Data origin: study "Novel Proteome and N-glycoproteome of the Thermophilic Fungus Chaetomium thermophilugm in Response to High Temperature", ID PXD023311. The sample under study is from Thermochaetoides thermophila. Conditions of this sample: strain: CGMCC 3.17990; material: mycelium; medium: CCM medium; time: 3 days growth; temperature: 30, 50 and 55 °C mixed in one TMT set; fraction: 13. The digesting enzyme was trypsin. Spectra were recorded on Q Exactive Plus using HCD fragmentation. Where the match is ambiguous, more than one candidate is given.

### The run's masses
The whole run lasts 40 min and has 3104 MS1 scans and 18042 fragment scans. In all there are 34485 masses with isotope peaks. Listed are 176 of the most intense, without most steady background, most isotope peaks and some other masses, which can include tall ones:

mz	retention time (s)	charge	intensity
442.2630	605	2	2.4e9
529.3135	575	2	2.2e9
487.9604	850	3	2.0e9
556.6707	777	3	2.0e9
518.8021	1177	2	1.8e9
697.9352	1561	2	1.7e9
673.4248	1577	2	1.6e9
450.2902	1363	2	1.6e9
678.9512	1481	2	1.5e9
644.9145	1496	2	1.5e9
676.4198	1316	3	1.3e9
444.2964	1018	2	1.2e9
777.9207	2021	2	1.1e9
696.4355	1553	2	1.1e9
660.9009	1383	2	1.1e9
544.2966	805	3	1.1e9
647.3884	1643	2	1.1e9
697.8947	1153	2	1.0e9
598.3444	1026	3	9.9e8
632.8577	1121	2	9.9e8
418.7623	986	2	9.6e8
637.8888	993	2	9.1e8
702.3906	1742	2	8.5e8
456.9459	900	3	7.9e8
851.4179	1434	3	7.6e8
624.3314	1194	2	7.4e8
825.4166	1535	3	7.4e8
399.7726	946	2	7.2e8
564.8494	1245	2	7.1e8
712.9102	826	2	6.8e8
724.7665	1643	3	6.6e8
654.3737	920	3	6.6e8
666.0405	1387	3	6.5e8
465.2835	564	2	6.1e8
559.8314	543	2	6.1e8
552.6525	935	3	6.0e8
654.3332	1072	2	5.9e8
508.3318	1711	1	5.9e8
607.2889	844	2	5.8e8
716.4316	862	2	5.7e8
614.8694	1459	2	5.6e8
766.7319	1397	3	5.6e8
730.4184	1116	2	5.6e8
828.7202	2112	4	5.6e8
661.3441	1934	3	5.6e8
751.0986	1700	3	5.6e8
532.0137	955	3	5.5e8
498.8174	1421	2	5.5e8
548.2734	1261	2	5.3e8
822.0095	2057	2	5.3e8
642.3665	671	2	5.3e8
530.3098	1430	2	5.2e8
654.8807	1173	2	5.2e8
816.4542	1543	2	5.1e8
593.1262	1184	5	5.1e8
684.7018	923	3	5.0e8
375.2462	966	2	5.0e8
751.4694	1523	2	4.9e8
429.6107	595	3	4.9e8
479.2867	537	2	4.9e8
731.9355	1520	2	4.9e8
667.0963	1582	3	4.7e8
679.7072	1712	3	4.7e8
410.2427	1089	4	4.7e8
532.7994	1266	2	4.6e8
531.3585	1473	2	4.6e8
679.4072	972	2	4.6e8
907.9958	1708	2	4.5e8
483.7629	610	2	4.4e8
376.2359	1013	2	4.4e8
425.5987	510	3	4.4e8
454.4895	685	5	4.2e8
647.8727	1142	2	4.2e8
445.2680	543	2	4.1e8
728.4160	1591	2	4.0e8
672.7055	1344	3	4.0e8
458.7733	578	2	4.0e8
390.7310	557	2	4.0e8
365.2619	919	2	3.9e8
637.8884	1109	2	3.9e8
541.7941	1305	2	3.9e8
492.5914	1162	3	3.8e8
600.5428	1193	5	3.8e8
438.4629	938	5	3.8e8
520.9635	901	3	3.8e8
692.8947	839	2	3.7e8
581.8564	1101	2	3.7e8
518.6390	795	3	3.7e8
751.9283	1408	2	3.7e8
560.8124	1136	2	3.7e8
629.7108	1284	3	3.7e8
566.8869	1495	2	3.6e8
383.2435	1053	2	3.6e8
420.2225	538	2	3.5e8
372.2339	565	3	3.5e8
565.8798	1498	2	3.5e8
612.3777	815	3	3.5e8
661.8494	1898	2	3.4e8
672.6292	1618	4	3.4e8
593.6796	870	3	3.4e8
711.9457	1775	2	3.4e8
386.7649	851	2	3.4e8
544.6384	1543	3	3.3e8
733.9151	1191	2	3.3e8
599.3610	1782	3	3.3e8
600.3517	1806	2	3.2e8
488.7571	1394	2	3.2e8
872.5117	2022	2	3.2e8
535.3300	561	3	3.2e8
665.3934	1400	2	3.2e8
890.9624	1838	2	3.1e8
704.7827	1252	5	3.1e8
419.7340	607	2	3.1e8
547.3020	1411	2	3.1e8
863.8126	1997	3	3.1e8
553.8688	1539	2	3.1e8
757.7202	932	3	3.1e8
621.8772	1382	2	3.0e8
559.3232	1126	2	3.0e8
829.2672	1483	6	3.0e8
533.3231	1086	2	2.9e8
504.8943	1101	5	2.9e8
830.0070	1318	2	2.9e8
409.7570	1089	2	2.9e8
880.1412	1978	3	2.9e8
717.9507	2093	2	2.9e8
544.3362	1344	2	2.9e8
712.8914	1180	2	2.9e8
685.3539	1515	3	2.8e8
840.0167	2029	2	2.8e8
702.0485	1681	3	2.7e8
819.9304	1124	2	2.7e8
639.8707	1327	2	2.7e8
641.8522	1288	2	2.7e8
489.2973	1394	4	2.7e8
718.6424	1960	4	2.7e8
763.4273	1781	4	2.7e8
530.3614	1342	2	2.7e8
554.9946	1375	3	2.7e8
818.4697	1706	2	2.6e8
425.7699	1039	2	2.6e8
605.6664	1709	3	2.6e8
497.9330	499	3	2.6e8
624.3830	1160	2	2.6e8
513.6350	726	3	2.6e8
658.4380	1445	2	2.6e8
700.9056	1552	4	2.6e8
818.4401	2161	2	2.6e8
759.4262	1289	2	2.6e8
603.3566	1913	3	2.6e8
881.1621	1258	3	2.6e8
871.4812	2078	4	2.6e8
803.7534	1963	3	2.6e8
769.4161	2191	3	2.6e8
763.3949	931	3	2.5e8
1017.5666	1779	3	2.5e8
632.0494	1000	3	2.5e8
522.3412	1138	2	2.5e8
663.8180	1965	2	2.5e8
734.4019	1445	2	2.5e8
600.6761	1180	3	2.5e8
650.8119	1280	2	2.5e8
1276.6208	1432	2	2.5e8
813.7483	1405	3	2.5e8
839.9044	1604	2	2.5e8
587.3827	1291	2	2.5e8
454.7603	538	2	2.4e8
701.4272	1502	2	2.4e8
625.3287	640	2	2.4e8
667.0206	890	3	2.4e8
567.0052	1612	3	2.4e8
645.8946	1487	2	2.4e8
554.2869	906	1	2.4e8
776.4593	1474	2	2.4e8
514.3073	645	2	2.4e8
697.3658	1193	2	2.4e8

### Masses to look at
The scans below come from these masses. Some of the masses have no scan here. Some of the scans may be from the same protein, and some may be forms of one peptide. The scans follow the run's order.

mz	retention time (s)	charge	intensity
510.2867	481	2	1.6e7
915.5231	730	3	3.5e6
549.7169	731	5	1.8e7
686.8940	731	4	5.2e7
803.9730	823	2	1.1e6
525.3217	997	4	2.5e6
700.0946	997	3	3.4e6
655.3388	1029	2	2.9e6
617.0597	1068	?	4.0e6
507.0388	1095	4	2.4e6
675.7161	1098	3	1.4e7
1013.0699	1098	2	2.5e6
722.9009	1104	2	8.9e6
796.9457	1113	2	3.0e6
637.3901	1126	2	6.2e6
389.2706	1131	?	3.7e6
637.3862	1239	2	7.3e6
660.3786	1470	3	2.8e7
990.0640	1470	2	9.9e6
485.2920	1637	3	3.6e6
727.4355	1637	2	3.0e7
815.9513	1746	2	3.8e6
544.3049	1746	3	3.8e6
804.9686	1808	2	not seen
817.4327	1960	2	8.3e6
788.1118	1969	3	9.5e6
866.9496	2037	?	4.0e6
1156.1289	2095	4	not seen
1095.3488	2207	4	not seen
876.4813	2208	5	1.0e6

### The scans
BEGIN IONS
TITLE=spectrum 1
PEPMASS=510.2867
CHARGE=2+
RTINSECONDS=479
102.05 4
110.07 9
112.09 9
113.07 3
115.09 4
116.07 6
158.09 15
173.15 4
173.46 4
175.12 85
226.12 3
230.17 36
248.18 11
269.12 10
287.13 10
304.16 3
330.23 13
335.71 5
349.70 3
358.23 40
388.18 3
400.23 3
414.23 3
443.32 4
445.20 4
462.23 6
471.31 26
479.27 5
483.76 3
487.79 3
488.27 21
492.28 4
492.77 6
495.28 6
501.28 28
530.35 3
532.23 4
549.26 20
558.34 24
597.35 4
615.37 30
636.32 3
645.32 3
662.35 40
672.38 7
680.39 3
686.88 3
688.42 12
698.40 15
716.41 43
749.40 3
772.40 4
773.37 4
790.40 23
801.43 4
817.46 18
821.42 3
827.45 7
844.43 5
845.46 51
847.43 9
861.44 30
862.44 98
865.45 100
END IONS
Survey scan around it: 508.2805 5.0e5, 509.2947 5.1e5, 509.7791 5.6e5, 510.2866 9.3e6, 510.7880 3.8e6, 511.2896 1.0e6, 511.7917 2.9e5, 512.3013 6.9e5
Best match: (tmt)-QLSGTER - 99%
Annotated peaks:
ion	m/z
y1	175.12
y2	304.16
y4	462.23
y5	549.26
y6	662.35
b1	358.23
b2	471.31
b3	558.34
b4	615.37
b5	716.41
b6	845.46
y1-NH3	158.09
y2-NH3	287.13
y3-NH3	388.18
y4-NH3	445.20
y5-NH3	532.23
y6-NH3	645.32
b4-H2O	597.35
b5-H2O	698.40
b6-H2O	827.45
a1	330.23
a2	443.32
a3	530.35
a5	688.42
a6	817.46
p-H2O²⁺	501.28
Imm-E	102.05
Imm-R-NH3	112.09
whole tag	230.17

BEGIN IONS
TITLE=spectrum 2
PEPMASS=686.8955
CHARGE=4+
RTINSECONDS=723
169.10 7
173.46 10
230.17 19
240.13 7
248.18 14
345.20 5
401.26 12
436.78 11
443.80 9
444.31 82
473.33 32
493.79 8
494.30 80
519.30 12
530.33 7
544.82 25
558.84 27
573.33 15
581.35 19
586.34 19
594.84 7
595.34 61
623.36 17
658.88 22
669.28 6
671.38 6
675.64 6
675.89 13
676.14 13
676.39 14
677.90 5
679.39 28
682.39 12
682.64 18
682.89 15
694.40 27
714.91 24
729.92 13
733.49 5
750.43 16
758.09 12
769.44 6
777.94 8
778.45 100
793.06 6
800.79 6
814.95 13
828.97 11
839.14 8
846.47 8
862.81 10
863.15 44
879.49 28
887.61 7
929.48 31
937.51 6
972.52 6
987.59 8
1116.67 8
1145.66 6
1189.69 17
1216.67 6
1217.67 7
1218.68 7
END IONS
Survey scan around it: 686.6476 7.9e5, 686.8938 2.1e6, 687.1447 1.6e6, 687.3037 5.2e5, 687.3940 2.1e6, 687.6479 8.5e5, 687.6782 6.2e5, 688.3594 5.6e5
Best match: (tmt)-DK(tmt)VADTTPAAAEGGN(deam)GK(tmt)PK(tmt) - 98%
Annotated peaks:
ion	m/z
y2	473.33
y4	887.61
y4²⁺	444.31
y6²⁺	530.33
y7	1116.67
y7²⁺	558.84
y8²⁺	623.36
y9²⁺	658.88
y10²⁺	694.40
y11²⁺	729.92
y12²⁺	778.45
y12³⁺	519.30
y13²⁺	828.97
y14²⁺	879.49
y16²⁺	972.52
y18³⁺	800.79
b1	345.20
b3²⁺	401.26
b4²⁺	436.78
b5	987.59
b5²⁺	494.30
b6²⁺	544.82
b7	1189.69
b7²⁺	595.34
b9²⁺	679.39
b10²⁺	714.91
b11²⁺	750.43
b12²⁺	814.95
b15²⁺	929.48
b17³⁺	758.09
y12-H2O²⁺	769.44
b7-H2O²⁺	586.34
p-H2O⁴⁺	682.39
p-NH3⁴⁺	682.64
internal PA	169.10
internal PAA	240.13
whole tag	230.17
p-NH3⁴⁺ 13C	682.89

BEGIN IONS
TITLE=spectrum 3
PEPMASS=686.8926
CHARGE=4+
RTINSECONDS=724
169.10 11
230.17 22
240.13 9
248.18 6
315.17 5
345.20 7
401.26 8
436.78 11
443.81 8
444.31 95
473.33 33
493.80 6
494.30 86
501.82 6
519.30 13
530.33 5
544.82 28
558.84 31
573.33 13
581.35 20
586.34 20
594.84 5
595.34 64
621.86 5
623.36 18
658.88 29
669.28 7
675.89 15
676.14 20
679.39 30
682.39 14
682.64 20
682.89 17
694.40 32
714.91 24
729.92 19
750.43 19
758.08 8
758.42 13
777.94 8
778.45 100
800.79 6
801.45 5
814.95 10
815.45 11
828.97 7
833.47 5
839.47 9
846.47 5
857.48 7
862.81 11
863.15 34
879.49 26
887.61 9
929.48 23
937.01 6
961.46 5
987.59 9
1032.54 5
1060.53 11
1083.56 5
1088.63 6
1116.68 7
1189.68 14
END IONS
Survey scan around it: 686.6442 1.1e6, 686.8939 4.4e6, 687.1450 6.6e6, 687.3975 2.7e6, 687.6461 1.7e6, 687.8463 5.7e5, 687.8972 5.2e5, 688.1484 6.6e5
The same precursor as scan 2 and at about the same time. The peaks in common include scan 2's y9²⁺, y10²⁺, y11²⁺, y12²⁺, y12³⁺, y13²⁺, y14²⁺ and y18³⁺.
Best match: (tmt)-DK(tmt)VADTTPAAAEGGN(deam)GK(tmt)PK(tmt) - 99%
Annotated peaks:
ion	m/z
y2	473.33
y4	887.61
y4²⁺	444.31
y5²⁺	501.82
y6²⁺	530.33
y7	1116.68
y7²⁺	558.84
y8²⁺	623.36
y9²⁺	658.88
y10²⁺	694.40
y11²⁺	729.92
y12²⁺	778.45
y12³⁺	519.30
y13²⁺	828.97
y14²⁺	879.49
y15²⁺	937.01
y18³⁺	800.79
b1	345.20
b3²⁺	401.26
b4²⁺	436.78
b5	987.59
b5²⁺	494.30
b6	1088.63
b6²⁺	544.82
b7	1189.68
b7²⁺	595.34
b9²⁺	679.39
b10²⁺	714.91
b11²⁺	750.43
b12²⁺	814.95
b15²⁺	929.48
b17³⁺	758.08
b7-H2O²⁺	586.34
p-H2O⁴⁺	682.39
p-NH3⁴⁺	682.64
internal PA	169.10
internal PAA	240.13
whole tag	230.17
p-NH3⁴⁺ 13C	682.89
b17³⁺ 13C	758.42
b12²⁺ 13C	815.45

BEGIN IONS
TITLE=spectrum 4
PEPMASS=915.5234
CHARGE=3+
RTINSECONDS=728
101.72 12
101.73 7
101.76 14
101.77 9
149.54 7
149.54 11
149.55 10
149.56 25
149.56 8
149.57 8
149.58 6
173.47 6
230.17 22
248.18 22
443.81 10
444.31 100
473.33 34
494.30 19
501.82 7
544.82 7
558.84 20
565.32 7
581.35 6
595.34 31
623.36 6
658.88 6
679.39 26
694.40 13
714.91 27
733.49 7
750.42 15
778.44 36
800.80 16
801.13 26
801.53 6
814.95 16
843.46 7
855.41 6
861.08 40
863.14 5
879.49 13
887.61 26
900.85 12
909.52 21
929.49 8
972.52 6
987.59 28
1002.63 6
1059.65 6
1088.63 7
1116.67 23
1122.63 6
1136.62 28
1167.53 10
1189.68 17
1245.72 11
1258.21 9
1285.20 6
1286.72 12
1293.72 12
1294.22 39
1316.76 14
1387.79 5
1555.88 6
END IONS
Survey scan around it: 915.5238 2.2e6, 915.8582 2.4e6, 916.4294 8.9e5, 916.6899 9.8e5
Same neutral mass as scan 2, at another charge and at about the same time. The peaks in common include scan 2's y7²⁺, y8²⁺, y9²⁺, y10²⁺, y12²⁺, y14²⁺, y16²⁺ and y18³⁺.
Best match: (tmt)-DK(tmt)VADTTPAAAEGGN(deam)GK(tmt)PK(tmt) - 99%
Annotated peaks:
ion	m/z
y2	473.33
y4	887.61
y4²⁺	444.31
y5	1002.63
y5²⁺	501.82
y6	1059.65
y7	1116.67
y7²⁺	558.84
y8	1245.72
y8²⁺	623.36
y9	1316.76
y9²⁺	658.88
y10	1387.79
y10²⁺	694.40
y12	1555.88
y12²⁺	778.44
y14²⁺	879.49
y16²⁺	972.52
y18³⁺	800.80
b5	987.59
b5²⁺	494.30
b6	1088.63
b6²⁺	544.82
b7	1189.68
b7²⁺	595.34
b9²⁺	679.39
b10²⁺	714.91
b11²⁺	750.42
b12²⁺	814.95
b13²⁺	843.46
b15²⁺	929.49
b17²⁺	1136.62
p-H2O³⁺	909.52
whole tag	230.17
y18³⁺ 13C	801.13

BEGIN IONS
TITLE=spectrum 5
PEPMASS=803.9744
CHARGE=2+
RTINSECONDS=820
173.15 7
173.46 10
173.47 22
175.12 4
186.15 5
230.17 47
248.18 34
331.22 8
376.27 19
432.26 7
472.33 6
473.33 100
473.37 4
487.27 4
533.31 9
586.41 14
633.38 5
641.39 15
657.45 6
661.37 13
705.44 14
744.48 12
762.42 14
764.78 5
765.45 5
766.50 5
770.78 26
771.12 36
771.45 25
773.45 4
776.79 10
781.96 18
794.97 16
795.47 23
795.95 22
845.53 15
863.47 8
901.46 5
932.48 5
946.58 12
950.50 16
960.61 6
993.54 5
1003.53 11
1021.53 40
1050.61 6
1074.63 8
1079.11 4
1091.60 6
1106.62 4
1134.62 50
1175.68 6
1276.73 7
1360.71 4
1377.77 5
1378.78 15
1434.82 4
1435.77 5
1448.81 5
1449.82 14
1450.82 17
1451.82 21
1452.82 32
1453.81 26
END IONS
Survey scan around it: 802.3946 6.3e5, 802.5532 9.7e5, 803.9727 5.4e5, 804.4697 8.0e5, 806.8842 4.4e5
Best match: (tmt)-TTTQTTSALPK(tmt) - 99%
Annotated peaks:
ion	m/z
y1	376.27
y2	473.33
y3	586.41
y4	657.45
y5	744.48
y6	845.53
y7	946.58
y8	1074.63
y9	1175.68
y10	1276.73
b1	331.22
b2	432.26
b3	533.31
b4	661.37
b5	762.42
b6	863.47
b7	950.50
b8	1021.53
b9	1134.62
b7-H2O	932.48
b8-H2O	1003.53
a4	633.38
a8	993.54
a9	1106.62
p-H2O²⁺	794.97
whole tag	230.17
p-H2O²⁺ 13C	795.47

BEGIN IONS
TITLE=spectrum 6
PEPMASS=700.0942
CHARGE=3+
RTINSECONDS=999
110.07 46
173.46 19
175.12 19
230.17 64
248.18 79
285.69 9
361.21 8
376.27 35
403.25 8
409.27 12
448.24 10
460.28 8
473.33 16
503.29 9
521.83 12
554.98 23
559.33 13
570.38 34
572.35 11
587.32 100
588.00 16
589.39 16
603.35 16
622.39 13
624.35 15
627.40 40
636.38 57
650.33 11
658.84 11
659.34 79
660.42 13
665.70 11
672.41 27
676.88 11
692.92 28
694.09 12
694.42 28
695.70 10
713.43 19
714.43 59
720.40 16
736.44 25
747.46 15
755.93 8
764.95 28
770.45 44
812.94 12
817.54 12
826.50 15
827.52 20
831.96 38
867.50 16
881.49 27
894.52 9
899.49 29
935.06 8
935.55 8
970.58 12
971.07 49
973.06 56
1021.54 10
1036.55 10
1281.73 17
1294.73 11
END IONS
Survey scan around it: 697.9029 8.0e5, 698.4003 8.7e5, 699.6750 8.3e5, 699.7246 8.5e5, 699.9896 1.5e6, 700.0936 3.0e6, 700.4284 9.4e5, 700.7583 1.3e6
Best match: (tmt)-MVK(tmt)PQTQLSGPPK(tmt) - 99%
Annotated peaks:
ion	m/z
y1	376.27
y2	473.33
y3	570.38
y3²⁺	285.69
y4	627.40
y5	714.43
y6	827.52
y10	1281.73
b1	361.21
b2	460.28
b3	817.54
b3²⁺	409.27
b5²⁺	521.83
b6²⁺	572.35
b7²⁺	636.38
b8²⁺	692.92
b9²⁺	736.44
b10²⁺	764.95
p-H2O³⁺	694.09
p-NH3³⁺	694.42
whole tag	230.17

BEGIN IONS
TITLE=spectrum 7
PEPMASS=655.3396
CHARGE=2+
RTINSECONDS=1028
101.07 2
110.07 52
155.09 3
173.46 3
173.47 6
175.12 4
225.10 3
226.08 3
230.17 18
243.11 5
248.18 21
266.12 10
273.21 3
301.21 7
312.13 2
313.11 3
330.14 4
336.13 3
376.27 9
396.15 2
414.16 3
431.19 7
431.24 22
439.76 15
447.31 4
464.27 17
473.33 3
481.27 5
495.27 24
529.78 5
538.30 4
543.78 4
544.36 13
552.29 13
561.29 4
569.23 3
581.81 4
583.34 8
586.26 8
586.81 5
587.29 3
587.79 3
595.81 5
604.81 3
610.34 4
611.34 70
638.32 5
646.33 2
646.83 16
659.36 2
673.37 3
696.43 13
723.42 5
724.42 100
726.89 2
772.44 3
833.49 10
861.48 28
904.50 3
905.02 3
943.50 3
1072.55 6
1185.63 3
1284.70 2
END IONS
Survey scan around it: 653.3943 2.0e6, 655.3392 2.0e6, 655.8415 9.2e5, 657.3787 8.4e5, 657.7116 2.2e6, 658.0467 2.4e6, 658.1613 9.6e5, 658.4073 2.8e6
Best match: (tmt)-AYFIHQNST - 99%
Annotated peaks:
ion	m/z
y5	586.26
b1	301.21
b2	464.27
b3	611.34
b4	724.42
b5	861.48
b5²⁺	431.24
b6²⁺	495.27
b7²⁺	552.29
b8²⁺	595.81
y4-H2O	431.19
y5-NH3	569.23
b7-NH3²⁺	543.78
b8-H2O²⁺	586.81
b8-NH3²⁺	587.29
a1	273.21
a3	583.34
a4	696.43
a5	833.49
p-H2O²⁺	646.33
p-NH3²⁺	646.83
internal QN	243.11
internal HQ	266.12
internal QNS-H2O	312.13
internal QNS	330.14
Imm-Q	101.07
Imm-H	110.07
whole tag	230.17
b8-NH3²⁺ 13C	587.79

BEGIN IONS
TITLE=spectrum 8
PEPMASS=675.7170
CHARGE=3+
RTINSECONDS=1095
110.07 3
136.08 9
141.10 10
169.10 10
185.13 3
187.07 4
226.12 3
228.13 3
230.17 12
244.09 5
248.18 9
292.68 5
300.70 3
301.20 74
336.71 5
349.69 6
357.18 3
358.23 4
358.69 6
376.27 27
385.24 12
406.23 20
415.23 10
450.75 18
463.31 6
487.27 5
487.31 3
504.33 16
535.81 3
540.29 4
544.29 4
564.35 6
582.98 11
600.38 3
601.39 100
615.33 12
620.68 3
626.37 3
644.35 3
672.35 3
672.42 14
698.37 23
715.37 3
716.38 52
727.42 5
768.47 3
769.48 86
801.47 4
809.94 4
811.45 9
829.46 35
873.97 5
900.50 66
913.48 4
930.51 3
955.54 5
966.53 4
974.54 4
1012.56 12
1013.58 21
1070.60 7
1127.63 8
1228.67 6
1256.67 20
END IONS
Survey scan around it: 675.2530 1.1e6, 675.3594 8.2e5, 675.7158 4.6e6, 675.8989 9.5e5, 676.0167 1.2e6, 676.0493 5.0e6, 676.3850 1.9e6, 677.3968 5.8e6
Best match: (tmt)-QEGATIALGGEPAPQK(tmt) - 99%
Annotated peaks:
ion	m/z
y1	376.27
y2	504.33
y3	601.39
y3²⁺	301.20
y4	672.42
y4²⁺	336.71
y5	769.48
y5²⁺	385.24
y7	955.54
y8	1012.56
b1	358.23
b2	487.27
b3	544.29
b4	615.33
b5	716.38
b6	829.46
b7	900.50
b8	1013.58
b9	1070.60
b10	1127.63
b11	1256.67
y2-NH3	487.31
y3-NH3²⁺	292.68
b5-H2O	698.37
b6-H2O	811.45
a6	801.47
a11	1228.67
internal PA-CO	141.10
internal PA	169.10
internal IA	185.13
internal EG	187.07
internal PQ	226.12
internal LGG	228.13
internal GGE	244.09
internal LGGE	357.18
whole tag	230.17

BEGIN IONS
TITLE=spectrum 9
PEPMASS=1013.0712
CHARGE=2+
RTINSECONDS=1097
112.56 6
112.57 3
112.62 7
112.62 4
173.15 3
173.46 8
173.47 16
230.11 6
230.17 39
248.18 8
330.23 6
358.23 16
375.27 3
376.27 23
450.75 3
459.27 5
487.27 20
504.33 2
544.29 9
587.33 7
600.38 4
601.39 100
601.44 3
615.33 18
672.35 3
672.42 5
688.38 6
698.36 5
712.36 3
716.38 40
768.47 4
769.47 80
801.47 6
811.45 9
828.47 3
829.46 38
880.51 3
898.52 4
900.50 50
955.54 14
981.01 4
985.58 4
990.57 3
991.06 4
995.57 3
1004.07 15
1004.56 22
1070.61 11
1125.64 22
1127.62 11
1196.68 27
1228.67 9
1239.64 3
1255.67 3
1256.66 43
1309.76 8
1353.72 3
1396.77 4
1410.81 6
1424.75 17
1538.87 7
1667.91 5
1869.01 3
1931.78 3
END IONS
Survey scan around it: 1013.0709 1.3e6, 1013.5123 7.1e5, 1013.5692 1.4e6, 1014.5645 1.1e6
The same neutral mass as scan 8, in a different charge state and at about the same time. Recurring here: scan 8's b10, b11, y1, y2, y3, y4, y5 and y7.
Best match: (tmt)-QEGATIALGGEPAPQK(tmt) - 99%
Annotated peaks:
ion	m/z
y1	376.27
y2	504.33
y3	601.39
y4	672.42
y5	769.47
y6	898.52
y7	955.54
y9	1125.64
y10	1196.68
y11	1309.76
y12	1410.81
y14	1538.87
y15	1667.91
b1	358.23
b2	487.27
b3	544.29
b4	615.33
b5	716.38
b6	829.46
b7	900.50
b9	1070.61
b10	1127.62
b11	1256.66
b12	1353.72
b13	1424.75
y6-H2O	880.51
b5-H2O	698.36
b6-H2O	811.45
b8-H2O	995.57
b11-NH3	1239.64
a1	330.23
a2	459.27
a4	587.33
a5	688.38
a6	801.47
a11	1228.67
a13	1396.77
p-H2O²⁺	1004.07
p-NH3²⁺	1004.56
internal GAT	230.11
whole tag	230.17

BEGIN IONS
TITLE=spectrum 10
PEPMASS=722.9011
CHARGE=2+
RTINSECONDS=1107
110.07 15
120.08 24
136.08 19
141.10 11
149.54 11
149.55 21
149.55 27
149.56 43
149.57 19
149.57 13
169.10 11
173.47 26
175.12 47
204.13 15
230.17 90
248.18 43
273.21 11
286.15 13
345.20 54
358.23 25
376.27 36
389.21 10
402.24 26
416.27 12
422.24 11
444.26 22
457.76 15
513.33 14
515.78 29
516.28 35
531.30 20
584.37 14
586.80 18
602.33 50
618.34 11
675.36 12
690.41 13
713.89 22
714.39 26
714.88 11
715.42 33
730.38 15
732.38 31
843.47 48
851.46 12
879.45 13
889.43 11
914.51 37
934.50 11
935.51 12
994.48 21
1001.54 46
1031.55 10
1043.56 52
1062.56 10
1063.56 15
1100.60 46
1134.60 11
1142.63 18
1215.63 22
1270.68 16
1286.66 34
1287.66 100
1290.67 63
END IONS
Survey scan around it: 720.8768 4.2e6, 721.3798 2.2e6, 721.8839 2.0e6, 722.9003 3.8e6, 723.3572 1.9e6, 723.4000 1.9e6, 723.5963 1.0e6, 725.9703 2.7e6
Best match: (tmt)-DVSALQAEVQR - 99%
Annotated peaks:
ion	m/z
y1	175.12
y3	402.24
y6	730.38
y7²⁺	422.24
y8²⁺	457.76
y9	1001.54
y10	1100.60
b1	345.20
b2	444.26
b3	531.30
b4	602.33
b5	715.42
b6	843.47
b7	914.51
b8	1043.56
b9	1142.63
b10	1270.68
y2-NH3	286.15
a2	416.27
p-H2O²⁺	713.89
p-NH3²⁺	714.39
whole tag	230.17

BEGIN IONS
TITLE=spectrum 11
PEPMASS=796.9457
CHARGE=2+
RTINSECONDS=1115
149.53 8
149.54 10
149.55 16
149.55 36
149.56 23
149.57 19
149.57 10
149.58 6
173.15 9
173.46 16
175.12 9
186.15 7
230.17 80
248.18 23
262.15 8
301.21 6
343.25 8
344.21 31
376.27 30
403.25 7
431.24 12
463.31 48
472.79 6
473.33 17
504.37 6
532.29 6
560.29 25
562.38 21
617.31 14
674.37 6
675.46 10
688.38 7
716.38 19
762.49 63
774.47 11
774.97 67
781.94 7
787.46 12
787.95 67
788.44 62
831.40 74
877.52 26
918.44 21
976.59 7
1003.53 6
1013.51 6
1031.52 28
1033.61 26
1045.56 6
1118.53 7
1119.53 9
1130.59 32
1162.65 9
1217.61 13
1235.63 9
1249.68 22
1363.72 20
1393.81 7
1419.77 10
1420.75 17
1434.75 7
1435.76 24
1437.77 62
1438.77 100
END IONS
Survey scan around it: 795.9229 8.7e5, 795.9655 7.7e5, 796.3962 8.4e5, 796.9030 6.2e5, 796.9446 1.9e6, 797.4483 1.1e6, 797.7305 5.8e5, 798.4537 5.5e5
Best match: (tmt)-NSEGVDSLVSK(tmt) - 99%
Annotated peaks:
ion	m/z
y1	376.27
y2	463.31
y3	562.38
y4	675.46
y5	762.49
y6	877.52
y7	976.59
y8	1033.61
y9	1162.65
y10	1249.68
b1	344.21
b2	431.24
b3	560.29
b4	617.31
b5	716.38
b6	831.40
b7	918.44
b8	1031.52
b9	1130.59
b10	1217.61
b8-H2O	1013.51
a2	403.25
a3	532.29
a5	688.38
a8	1003.53
p-NH3²⁺	788.44
whole tag	230.17

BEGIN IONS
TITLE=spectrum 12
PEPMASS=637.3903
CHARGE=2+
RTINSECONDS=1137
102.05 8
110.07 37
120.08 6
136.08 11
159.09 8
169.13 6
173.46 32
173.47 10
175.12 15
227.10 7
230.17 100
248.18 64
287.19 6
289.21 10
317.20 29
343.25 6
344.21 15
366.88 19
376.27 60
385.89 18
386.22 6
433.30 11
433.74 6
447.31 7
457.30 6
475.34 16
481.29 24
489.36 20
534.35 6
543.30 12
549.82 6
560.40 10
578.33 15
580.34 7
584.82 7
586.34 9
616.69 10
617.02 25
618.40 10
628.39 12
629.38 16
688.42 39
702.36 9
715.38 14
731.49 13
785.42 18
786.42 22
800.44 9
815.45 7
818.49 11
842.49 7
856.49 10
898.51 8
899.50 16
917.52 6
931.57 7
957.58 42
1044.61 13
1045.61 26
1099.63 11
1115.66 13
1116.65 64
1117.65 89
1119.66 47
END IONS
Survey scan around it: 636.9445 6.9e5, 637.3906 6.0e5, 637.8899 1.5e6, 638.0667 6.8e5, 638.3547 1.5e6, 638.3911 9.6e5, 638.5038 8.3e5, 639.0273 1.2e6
Best match: (tmt)-SPEIEIK(tmt) - 98%
Annotated peaks:
ion	m/z
y1	376.27
y2	489.36
y3	618.40
y4	731.49
y6	957.58
b1	317.20
b3	543.30
b5	785.42
b6	898.51
a1	289.21
p-H2O²⁺	628.39
Imm-E	102.05
whole tag	230.17
Probably co-isolated: (tmt)-NLEEAIK(tmt), 2+, precursor 637.89. Ions: b2 457.30, y3 560.40, b3 586.34, b4 715.38, b5 786.42, y5 818.49, b6 899.50, y6 931.57

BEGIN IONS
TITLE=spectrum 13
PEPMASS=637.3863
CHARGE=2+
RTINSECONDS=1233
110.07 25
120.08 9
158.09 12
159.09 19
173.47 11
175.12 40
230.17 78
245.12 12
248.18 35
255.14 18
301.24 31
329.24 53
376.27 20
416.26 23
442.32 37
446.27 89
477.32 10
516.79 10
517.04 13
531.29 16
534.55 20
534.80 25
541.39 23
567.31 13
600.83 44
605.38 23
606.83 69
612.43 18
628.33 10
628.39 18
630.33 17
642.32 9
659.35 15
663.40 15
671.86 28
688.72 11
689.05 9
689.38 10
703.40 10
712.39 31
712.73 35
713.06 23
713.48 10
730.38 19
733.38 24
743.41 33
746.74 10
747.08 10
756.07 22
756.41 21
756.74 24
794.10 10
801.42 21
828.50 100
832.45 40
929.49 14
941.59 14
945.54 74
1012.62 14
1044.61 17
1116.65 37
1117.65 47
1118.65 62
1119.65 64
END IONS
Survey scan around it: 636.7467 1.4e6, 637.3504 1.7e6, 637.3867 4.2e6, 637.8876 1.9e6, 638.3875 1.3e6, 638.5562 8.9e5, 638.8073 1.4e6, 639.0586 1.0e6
Best match: (tmt)-VIVATDLASR - 99%
Annotated peaks:
ion	m/z
y1	175.12
y4	446.27
y7	733.38
y8	832.45
y9	945.54
b1	329.24
b2	442.32
b3	541.39
b4	612.43
b5	713.48
b6	828.50
b7	941.59
b8	1012.62
y1-NH3	158.09
y2-NH3	245.12
a1	301.24
p-H2O²⁺	628.39
whole tag	230.17

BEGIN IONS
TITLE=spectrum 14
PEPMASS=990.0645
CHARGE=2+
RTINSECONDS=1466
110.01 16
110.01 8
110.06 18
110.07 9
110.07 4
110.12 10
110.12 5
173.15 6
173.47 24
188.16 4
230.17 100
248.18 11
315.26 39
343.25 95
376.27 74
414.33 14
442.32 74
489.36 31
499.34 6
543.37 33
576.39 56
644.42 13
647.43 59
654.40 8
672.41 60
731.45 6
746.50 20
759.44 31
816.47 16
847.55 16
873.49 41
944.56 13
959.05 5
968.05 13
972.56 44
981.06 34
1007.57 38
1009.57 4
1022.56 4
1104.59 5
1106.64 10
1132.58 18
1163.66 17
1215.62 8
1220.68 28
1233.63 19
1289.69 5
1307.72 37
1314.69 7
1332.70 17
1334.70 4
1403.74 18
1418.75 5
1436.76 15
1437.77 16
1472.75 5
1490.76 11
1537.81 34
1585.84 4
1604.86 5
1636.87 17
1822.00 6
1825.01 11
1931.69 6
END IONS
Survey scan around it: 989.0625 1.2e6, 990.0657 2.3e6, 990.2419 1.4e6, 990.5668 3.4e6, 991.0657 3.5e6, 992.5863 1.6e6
Best match: (tmt)-LVTESGGVC(cam)TVASLK(tmt) - 99%
Annotated peaks:
ion	m/z
y1	376.27
y2	489.36
y3	576.39
y4	647.43
y5	746.50
y6	847.55
y7	1007.57
y8	1106.64
y9	1163.66
y10	1220.68
y11	1307.72
y12	1436.76
y13	1537.81
y14	1636.87
b1	343.25
b2	442.32
b3	543.37
b4	672.41
b5	759.44
b6	816.47
b7	873.49
b8	972.56
b9	1132.58
b10	1233.63
b11	1332.70
b12	1403.74
b13	1490.76
y12-H2O	1418.75
b4-H2O	654.40
b10-H2O	1215.62
b11-H2O	1314.69
b13-H2O	1472.75
b14-H2O	1585.84
a1	315.26
a2	414.33
a4	644.42
a5	731.45
a8	944.56
a9	1104.59
p-H2O²⁺	981.06
whole tag	230.17
y12 13C	1437.77

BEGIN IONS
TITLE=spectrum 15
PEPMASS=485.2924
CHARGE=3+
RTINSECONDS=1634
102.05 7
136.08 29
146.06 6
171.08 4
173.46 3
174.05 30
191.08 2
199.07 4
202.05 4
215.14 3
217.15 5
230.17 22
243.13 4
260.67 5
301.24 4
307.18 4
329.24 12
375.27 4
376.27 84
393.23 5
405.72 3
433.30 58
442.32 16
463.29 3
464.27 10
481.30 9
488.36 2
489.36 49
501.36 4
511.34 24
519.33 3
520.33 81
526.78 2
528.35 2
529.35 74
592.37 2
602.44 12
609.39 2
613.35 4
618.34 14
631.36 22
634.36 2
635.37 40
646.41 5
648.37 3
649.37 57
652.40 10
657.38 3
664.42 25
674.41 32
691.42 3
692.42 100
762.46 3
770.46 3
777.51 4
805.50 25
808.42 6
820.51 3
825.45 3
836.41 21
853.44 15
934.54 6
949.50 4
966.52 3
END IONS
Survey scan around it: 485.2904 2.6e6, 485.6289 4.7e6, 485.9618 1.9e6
Best match: (tmt)-VLSYIESGK(tmt) - 99%
Annotated peaks:
ion	m/z
y1	376.27
y2	433.30
y2²⁺	217.15
y3	520.33
y3²⁺	260.67
y4	649.37
y5	762.46
b1	329.24
b2	442.32
b3	529.35
b4	692.42
b5	805.50
b6	934.54
y4-H2O	631.36
b3-H2O	511.34
b4-H2O	674.41
a1	301.24
a3	501.36
a4	664.42
a5	777.51
internal IE-CO	215.14
internal IE	243.13
Imm-E	102.05
Imm-Y	136.08
whole tag	230.17

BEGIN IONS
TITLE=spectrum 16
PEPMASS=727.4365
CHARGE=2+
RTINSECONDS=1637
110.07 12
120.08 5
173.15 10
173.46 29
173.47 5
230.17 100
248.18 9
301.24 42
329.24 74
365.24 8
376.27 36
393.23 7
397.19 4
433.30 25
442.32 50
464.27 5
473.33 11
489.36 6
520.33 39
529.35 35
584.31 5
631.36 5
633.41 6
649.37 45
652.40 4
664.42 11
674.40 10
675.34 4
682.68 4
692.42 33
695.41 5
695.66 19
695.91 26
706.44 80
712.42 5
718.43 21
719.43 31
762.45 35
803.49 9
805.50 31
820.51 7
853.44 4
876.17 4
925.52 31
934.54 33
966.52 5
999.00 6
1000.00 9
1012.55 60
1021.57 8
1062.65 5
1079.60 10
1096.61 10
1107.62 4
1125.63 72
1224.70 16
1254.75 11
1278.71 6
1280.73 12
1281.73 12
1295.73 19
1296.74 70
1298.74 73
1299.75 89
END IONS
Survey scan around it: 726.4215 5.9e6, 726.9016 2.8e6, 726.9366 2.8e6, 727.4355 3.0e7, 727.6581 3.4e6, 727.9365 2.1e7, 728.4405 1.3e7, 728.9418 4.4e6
The same neutral mass as scan 15, in a different charge state and at about the same time. Shared peaks include scan 15's b4, b5, b6, y1, y2, y3, y4 and y5.
Best match: (tmt)-VLSYIESGK(tmt) - 99%
Annotated peaks:
ion	m/z
y1	376.27
y2	433.30
y3	520.33
y4	649.37
y5	762.45
y6	925.52
y7	1012.55
y8	1125.63
b1	329.24
b2	442.32
b3	529.35
b4	692.42
b5	805.50
b6	934.54
b7	1021.57
y4-H2O	631.36
y8-H2O	1107.62
b4-H2O	674.40
a1	301.24
a4	664.42
p-H2O²⁺	718.43
whole tag	230.17

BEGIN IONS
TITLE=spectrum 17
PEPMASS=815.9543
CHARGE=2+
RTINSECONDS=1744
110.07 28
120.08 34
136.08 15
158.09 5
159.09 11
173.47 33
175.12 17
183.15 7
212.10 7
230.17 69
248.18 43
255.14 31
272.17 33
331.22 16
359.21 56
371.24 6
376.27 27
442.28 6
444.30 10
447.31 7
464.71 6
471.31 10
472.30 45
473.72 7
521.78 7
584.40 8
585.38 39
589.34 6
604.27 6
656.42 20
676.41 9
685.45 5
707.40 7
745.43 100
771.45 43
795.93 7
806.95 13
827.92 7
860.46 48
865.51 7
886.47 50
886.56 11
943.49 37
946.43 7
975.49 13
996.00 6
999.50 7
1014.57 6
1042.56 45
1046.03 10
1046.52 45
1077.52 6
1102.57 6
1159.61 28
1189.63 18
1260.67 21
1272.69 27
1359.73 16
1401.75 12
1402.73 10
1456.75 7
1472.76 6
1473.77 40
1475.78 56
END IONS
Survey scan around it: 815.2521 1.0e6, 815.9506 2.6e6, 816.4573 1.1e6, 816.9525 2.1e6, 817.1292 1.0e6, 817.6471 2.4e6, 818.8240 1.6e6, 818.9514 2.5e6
Best match: (tmt)-ELLADDGVFAVPR - 99%
Annotated peaks:
ion	m/z
y1	175.12
y2	272.17
y3	371.24
y4	442.28
y5	589.34
y7	745.43
y8	860.46
y9	975.49
y10	1046.52
y11	1159.61
y12	1272.69
b1	359.21
b2	472.30
b3	585.38
b4	656.42
b5	771.45
b6	886.47
b7	943.49
b8	1042.56
b9	1189.63
b10	1260.67
b11	1359.73
y1-NH3	158.09
y2-NH3	255.14
a1	331.22
a2	444.30
a8	1014.57
p-H2O²⁺	806.95
Imm-F	120.08
whole tag	230.17

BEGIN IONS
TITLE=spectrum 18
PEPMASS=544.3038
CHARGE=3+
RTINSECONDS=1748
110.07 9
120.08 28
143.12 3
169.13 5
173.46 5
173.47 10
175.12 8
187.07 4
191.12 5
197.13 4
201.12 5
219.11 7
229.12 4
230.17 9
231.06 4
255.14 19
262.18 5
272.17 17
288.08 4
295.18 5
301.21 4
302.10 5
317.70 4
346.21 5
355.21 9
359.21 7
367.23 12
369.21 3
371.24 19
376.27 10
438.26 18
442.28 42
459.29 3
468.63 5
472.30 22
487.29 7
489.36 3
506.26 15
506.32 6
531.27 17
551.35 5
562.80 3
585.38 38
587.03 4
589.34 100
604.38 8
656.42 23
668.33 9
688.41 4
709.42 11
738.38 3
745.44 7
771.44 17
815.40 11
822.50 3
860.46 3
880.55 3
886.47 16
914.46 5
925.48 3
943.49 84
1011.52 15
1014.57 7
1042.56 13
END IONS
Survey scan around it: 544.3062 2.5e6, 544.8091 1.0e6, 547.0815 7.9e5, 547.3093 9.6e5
The same neutral mass as scan 17, in a different charge state and at about the same time. The peaks in common include that scan's b8, y1, y2, y3, y4, y5, y7 and y8.
Best match: (tmt)-ELLADDGVFAVPR - 99%
Annotated peaks:
ion	m/z
y1	175.12
y2	272.17
y3	371.24
y4	442.28
y5	589.34
y5²⁺	295.18
y6	688.41
y7	745.44
y8	860.46
b1	359.21
b2	472.30
b3	585.38
b4	656.42
b5	771.44
b6	886.47
b7	943.49
b8	1042.56
y2-NH3	255.14
b7-H2O	925.48
a8	1014.57
internal VP-CO	169.13
internal AD	187.07
internal FA-CO	191.12
internal VP	197.13
internal FA	219.11
internal DD	231.06
internal DDG	288.08
internal ADD	302.10
Imm-F	120.08
whole tag	230.17

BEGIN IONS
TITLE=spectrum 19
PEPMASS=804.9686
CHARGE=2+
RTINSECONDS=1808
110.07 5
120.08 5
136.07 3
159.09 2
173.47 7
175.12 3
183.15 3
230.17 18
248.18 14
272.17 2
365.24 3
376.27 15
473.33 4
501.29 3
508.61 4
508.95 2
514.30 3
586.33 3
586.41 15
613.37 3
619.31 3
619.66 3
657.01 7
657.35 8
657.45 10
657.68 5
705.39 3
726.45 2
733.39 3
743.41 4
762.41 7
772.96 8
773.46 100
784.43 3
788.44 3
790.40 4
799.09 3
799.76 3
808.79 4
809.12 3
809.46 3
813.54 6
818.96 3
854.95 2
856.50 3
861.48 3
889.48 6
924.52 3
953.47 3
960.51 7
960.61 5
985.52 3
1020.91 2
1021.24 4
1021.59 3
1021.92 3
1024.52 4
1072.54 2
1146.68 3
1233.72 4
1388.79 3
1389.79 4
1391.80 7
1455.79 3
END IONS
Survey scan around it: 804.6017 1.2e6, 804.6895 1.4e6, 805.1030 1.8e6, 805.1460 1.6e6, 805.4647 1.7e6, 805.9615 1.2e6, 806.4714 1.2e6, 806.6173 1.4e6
Best match: no reliable match

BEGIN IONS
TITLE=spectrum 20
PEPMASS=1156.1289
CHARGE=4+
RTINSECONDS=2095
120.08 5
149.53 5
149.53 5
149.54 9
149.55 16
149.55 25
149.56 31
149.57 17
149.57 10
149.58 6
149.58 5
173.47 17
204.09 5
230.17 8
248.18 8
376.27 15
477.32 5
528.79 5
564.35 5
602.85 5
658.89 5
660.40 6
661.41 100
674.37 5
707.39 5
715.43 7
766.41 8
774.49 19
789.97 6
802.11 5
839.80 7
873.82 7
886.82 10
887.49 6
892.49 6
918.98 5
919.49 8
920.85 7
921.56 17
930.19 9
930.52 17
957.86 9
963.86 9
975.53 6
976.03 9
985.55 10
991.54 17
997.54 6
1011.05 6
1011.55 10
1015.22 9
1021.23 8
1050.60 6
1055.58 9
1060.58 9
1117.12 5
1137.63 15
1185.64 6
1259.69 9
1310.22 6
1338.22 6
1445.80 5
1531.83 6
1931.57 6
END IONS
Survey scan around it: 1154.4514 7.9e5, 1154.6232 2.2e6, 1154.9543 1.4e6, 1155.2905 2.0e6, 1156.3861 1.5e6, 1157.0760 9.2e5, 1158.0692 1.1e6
Best match: (tmt)-ERPPQFAPPPNAPAHIAVLGGGLTGLTTAFYLSEFLPSTK(tmt) - 99%
Annotated peaks:
ion	m/z
y1	376.27
y2	477.32
y3	564.35
y4	661.41
y5	774.49
y6	921.56
y7	1050.60
y8	1137.63
y10²⁺	707.39
b7	1055.58
b12	1531.83
b12²⁺	766.41
b15²⁺	918.98
b16²⁺	975.53
b17²⁺	1011.05
b17³⁺	674.37
b18²⁺	1060.58
b19²⁺	1117.12
b22³⁺	802.11
b23³⁺	839.80
b25²⁺	1338.22
b25³⁺	892.49
b26³⁺	930.19
b27³⁺	963.86
b28³⁺	997.54
b29³⁺	1021.23
Imm-F	120.08
whole tag	230.17
b15²⁺ 13C	919.49
b26³⁺ 13C	930.52
b16²⁺ 13C	976.03
b17²⁺ 13C	1011.55

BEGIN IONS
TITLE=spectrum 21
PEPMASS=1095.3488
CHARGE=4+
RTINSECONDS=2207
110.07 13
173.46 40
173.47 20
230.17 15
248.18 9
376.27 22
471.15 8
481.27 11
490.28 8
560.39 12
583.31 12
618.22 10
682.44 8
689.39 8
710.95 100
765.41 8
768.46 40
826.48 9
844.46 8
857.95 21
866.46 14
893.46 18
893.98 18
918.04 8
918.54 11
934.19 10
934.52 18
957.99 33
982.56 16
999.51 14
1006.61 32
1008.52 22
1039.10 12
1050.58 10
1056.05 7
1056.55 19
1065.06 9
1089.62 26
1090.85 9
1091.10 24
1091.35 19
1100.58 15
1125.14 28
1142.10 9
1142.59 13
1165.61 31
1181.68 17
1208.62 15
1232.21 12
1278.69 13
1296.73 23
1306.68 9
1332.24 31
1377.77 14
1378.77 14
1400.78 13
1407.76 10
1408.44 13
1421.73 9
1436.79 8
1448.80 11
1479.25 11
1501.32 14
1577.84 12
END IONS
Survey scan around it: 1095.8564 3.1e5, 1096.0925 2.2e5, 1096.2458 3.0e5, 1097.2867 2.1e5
Best match: (tmt)-GALMYTLADLVAEHAETLATIEALDN(deam)GK(tmt)PYSVALK(tmt) isolated at M+1 - 90%
Annotated peaks:
ion	m/z
y1	376.27
y3	560.39
y7	1006.61
y8²⁺	682.44
y9²⁺	710.95
y10²⁺	768.46
y13²⁺	918.04
y14²⁺	982.56
y15²⁺	1039.10
y16²⁺	1089.62
y17²⁺	1125.14
y18²⁺	1181.68
y19²⁺	1232.21
y20²⁺	1296.73
y21²⁺	1332.24
y22²⁺	1400.78
y22³⁺	934.19
b5	765.41
b6	866.46
b8	1050.58
b9	1165.61
b10	1278.69
b11	1377.77
b12	1448.80
b13	1577.84
b14²⁺	857.95
b16²⁺	957.99
b17²⁺	1008.52
b18²⁺	1065.06
b19²⁺	1100.58
b25²⁺	1421.73
b26²⁺	1479.25
b17-H2O²⁺	999.51
b18-H2O²⁺	1056.05
b20-H2O²⁺	1142.10
p-NH3⁴⁺	1090.85
Imm-H	110.07
whole tag	230.17
y13²⁺ 13C	918.54
y22³⁺ 13C	934.52
b18-H2O²⁺ 13C	1056.55
p-NH3⁴⁺ 13C	1091.10
p-NH3⁴⁺ 13C2	1091.35
b20-H2O²⁺ 13C	1142.59
b11 13C	1378.77

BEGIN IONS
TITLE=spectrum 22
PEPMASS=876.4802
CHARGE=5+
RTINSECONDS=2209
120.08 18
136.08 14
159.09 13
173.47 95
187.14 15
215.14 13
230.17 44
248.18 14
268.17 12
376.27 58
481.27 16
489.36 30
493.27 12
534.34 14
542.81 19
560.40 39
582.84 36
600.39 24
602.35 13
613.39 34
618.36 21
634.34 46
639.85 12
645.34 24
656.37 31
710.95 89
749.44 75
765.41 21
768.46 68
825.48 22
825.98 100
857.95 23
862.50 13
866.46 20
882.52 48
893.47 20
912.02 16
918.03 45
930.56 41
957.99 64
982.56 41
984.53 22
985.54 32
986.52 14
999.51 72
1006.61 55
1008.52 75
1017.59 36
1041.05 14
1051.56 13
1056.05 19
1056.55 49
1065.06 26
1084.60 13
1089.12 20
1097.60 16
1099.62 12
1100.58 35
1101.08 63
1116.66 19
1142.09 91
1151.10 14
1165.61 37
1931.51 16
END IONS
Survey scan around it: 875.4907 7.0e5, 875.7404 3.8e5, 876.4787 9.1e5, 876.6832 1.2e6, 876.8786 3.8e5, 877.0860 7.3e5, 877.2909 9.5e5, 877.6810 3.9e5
Best match: (tmt)-GALMYTLADLVAEHAETLATIEALDN(deam)GK(tmt)PYSVALK(tmt) isolated at M+1 - 90%
Annotated peaks:
ion	m/z
y1	376.27
y2	489.36
y3	560.40
y7	1006.61
y9²⁺	710.95
y10²⁺	768.46
y11²⁺	825.98
y12²⁺	882.52
y13²⁺	918.03
y14²⁺	982.56
b4	602.35
b5	765.41
b6	866.46
b9	1165.61
b14²⁺	857.95
b15²⁺	893.47
b16²⁺	957.99
b17²⁺	1008.52
b18²⁺	1065.06
b19²⁺	1100.58
b20²⁺	1151.10
b17-H2O²⁺	999.51
b18-H2O²⁺	1056.05
b20-H2O²⁺	1142.09
internal TL-CO	187.14
internal TL	215.14
internal DN(deam)GK(tmt)	645.34
Imm-Y	136.08
whole tag	230.17
b18-H2O²⁺ 13C	1056.55
b19²⁺ 13C	1101.08

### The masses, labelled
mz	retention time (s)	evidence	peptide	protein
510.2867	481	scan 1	(tmt)-QLSGTER	aldehyde dehydrogenase (NAD(+)) (G0S5B6)
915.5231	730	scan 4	(tmt)-DK(tmt)VADTTPAAAEGGN(deam)GK(tmt)PK(tmt)	Putative tRNA-binding protein (G0S6Y9)
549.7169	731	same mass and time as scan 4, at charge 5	(tmt)-DK(tmt)VADTTPAAAEGGN(deam)GK(tmt)PK(tmt)	Putative tRNA-binding protein (G0S6Y9)
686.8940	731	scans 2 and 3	(tmt)-DK(tmt)VADTTPAAAEGGN(deam)GK(tmt)PK(tmt)	Putative tRNA-binding protein (G0S6Y9)
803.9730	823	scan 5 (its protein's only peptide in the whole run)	(tmt)-TTTQTTSALPK(tmt)	Hpc2-related domain-containing protein (G0S2I1) (rests on one peptide)
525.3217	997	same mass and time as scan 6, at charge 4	(tmt)-MVK(tmt)PQTQLSGPPK(tmt)	Amine oxidase domain-containing protein (G0SCL6)
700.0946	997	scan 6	(tmt)-MVK(tmt)PQTQLSGPPK(tmt)	Amine oxidase domain-containing protein (G0SCL6)
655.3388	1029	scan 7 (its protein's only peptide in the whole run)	(tmt)-AYFIHQNST	Autophagy-related protein 9 (G0SAZ3) (rests on one peptide)
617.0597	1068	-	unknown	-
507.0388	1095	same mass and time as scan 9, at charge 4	(tmt)-QEGATIALGGEPAPQK(tmt)	aldehyde dehydrogenase (NAD(+)) (G0S5B6)
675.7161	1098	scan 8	(tmt)-QEGATIALGGEPAPQK(tmt)	aldehyde dehydrogenase (NAD(+)) (G0S5B6)
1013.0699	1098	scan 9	(tmt)-QEGATIALGGEPAPQK(tmt)	aldehyde dehydrogenase (NAD(+)) (G0S5B6)
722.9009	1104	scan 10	(tmt)-DVSALQAEVQR	Putative flocculation suppression protein (G0RY47)
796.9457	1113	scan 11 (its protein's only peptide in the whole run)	(tmt)-NSEGVDSLVSK(tmt)	Catalase (G0S5M7) (rests on one peptide)
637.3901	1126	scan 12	(tmt)-SPEIEIK(tmt)	Putative flocculation suppression protein (G0RY47)
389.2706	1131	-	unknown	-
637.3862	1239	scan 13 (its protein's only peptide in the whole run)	(tmt)-VIVATDLASR	RNA helicase (G0S512) (rests on one peptide)
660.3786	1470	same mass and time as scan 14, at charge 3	(tmt)-LVTESGGVC(cam)TVASLK(tmt)	Putative tRNA-binding protein (G0S6Y9)
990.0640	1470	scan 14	(tmt)-LVTESGGVC(cam)TVASLK(tmt)	Putative tRNA-binding protein (G0S6Y9)
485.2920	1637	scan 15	(tmt)-VLSYIESGK(tmt)	aldehyde dehydrogenase (NAD(+)) (G0S5B6)
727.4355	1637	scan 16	(tmt)-VLSYIESGK(tmt)	aldehyde dehydrogenase (NAD(+)) (G0S5B6)
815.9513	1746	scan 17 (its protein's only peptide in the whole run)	(tmt)-ELLADDGVFAVPR	ABC1 atypical kinase-like domain-containing protein (G0SGV4) (rests on one peptide)
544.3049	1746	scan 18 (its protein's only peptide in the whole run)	(tmt)-ELLADDGVFAVPR	ABC1 atypical kinase-like domain-containing protein (G0SGV4) (rests on one peptide)
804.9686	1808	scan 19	unknown	-
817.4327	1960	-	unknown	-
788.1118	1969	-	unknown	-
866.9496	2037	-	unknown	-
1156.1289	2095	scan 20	(tmt)-ERPPQFAPPPNAPAHIAVLGGGLTGLTTAFYLSEFLPSTK(tmt)	Amine oxidase domain-containing protein (G0SCL6)
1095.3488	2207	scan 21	(tmt)-GALMYTLADLVAEHAETLATIEALDN(deam)GK(tmt)PYSVALK(tmt) isolated at M+1	aldehyde dehydrogenase (NAD(+)) (G0S5B6)
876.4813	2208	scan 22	(tmt)-GALMYTLADLVAEHAETLATIEALDN(deam)GK(tmt)PYSVALK(tmt) isolated at M+1	aldehyde dehydrogenase (NAD(+)) (G0S5B6)

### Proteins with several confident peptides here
- Scans 1, 8, 9, 15, 16, 21 and 22: 4 peptides of aldehyde dehydrogenase (NAD(+)) (CTHT_0024230, G0S5B6, Chaetomium thermophilum). These scans cover residues 76-117 and 351-375 of its 497 residues.
- Scans 2, 3, 4 and 14: 2 peptides of Putative tRNA-binding protein (CTHT_0035530, G0S6Y9, Chaetomium thermophilum). These scans cover residues 171-189 and 387-401 of its 406 residues.
- Scans 6 and 20: 2 peptides of Amine oxidase domain-containing protein (CTHT_0057670, G0SCL6, Chaetomium thermophilum). These scans cover residues 54-93 and 132-144 of its 698 residues.
- Scans 10 and 12: 2 peptides of Putative flocculation suppression protein (CTHT_0005400, G0RY47, Chaetomium thermophilum). These scans cover residues 63-69 and 291-301 of its 614 residues.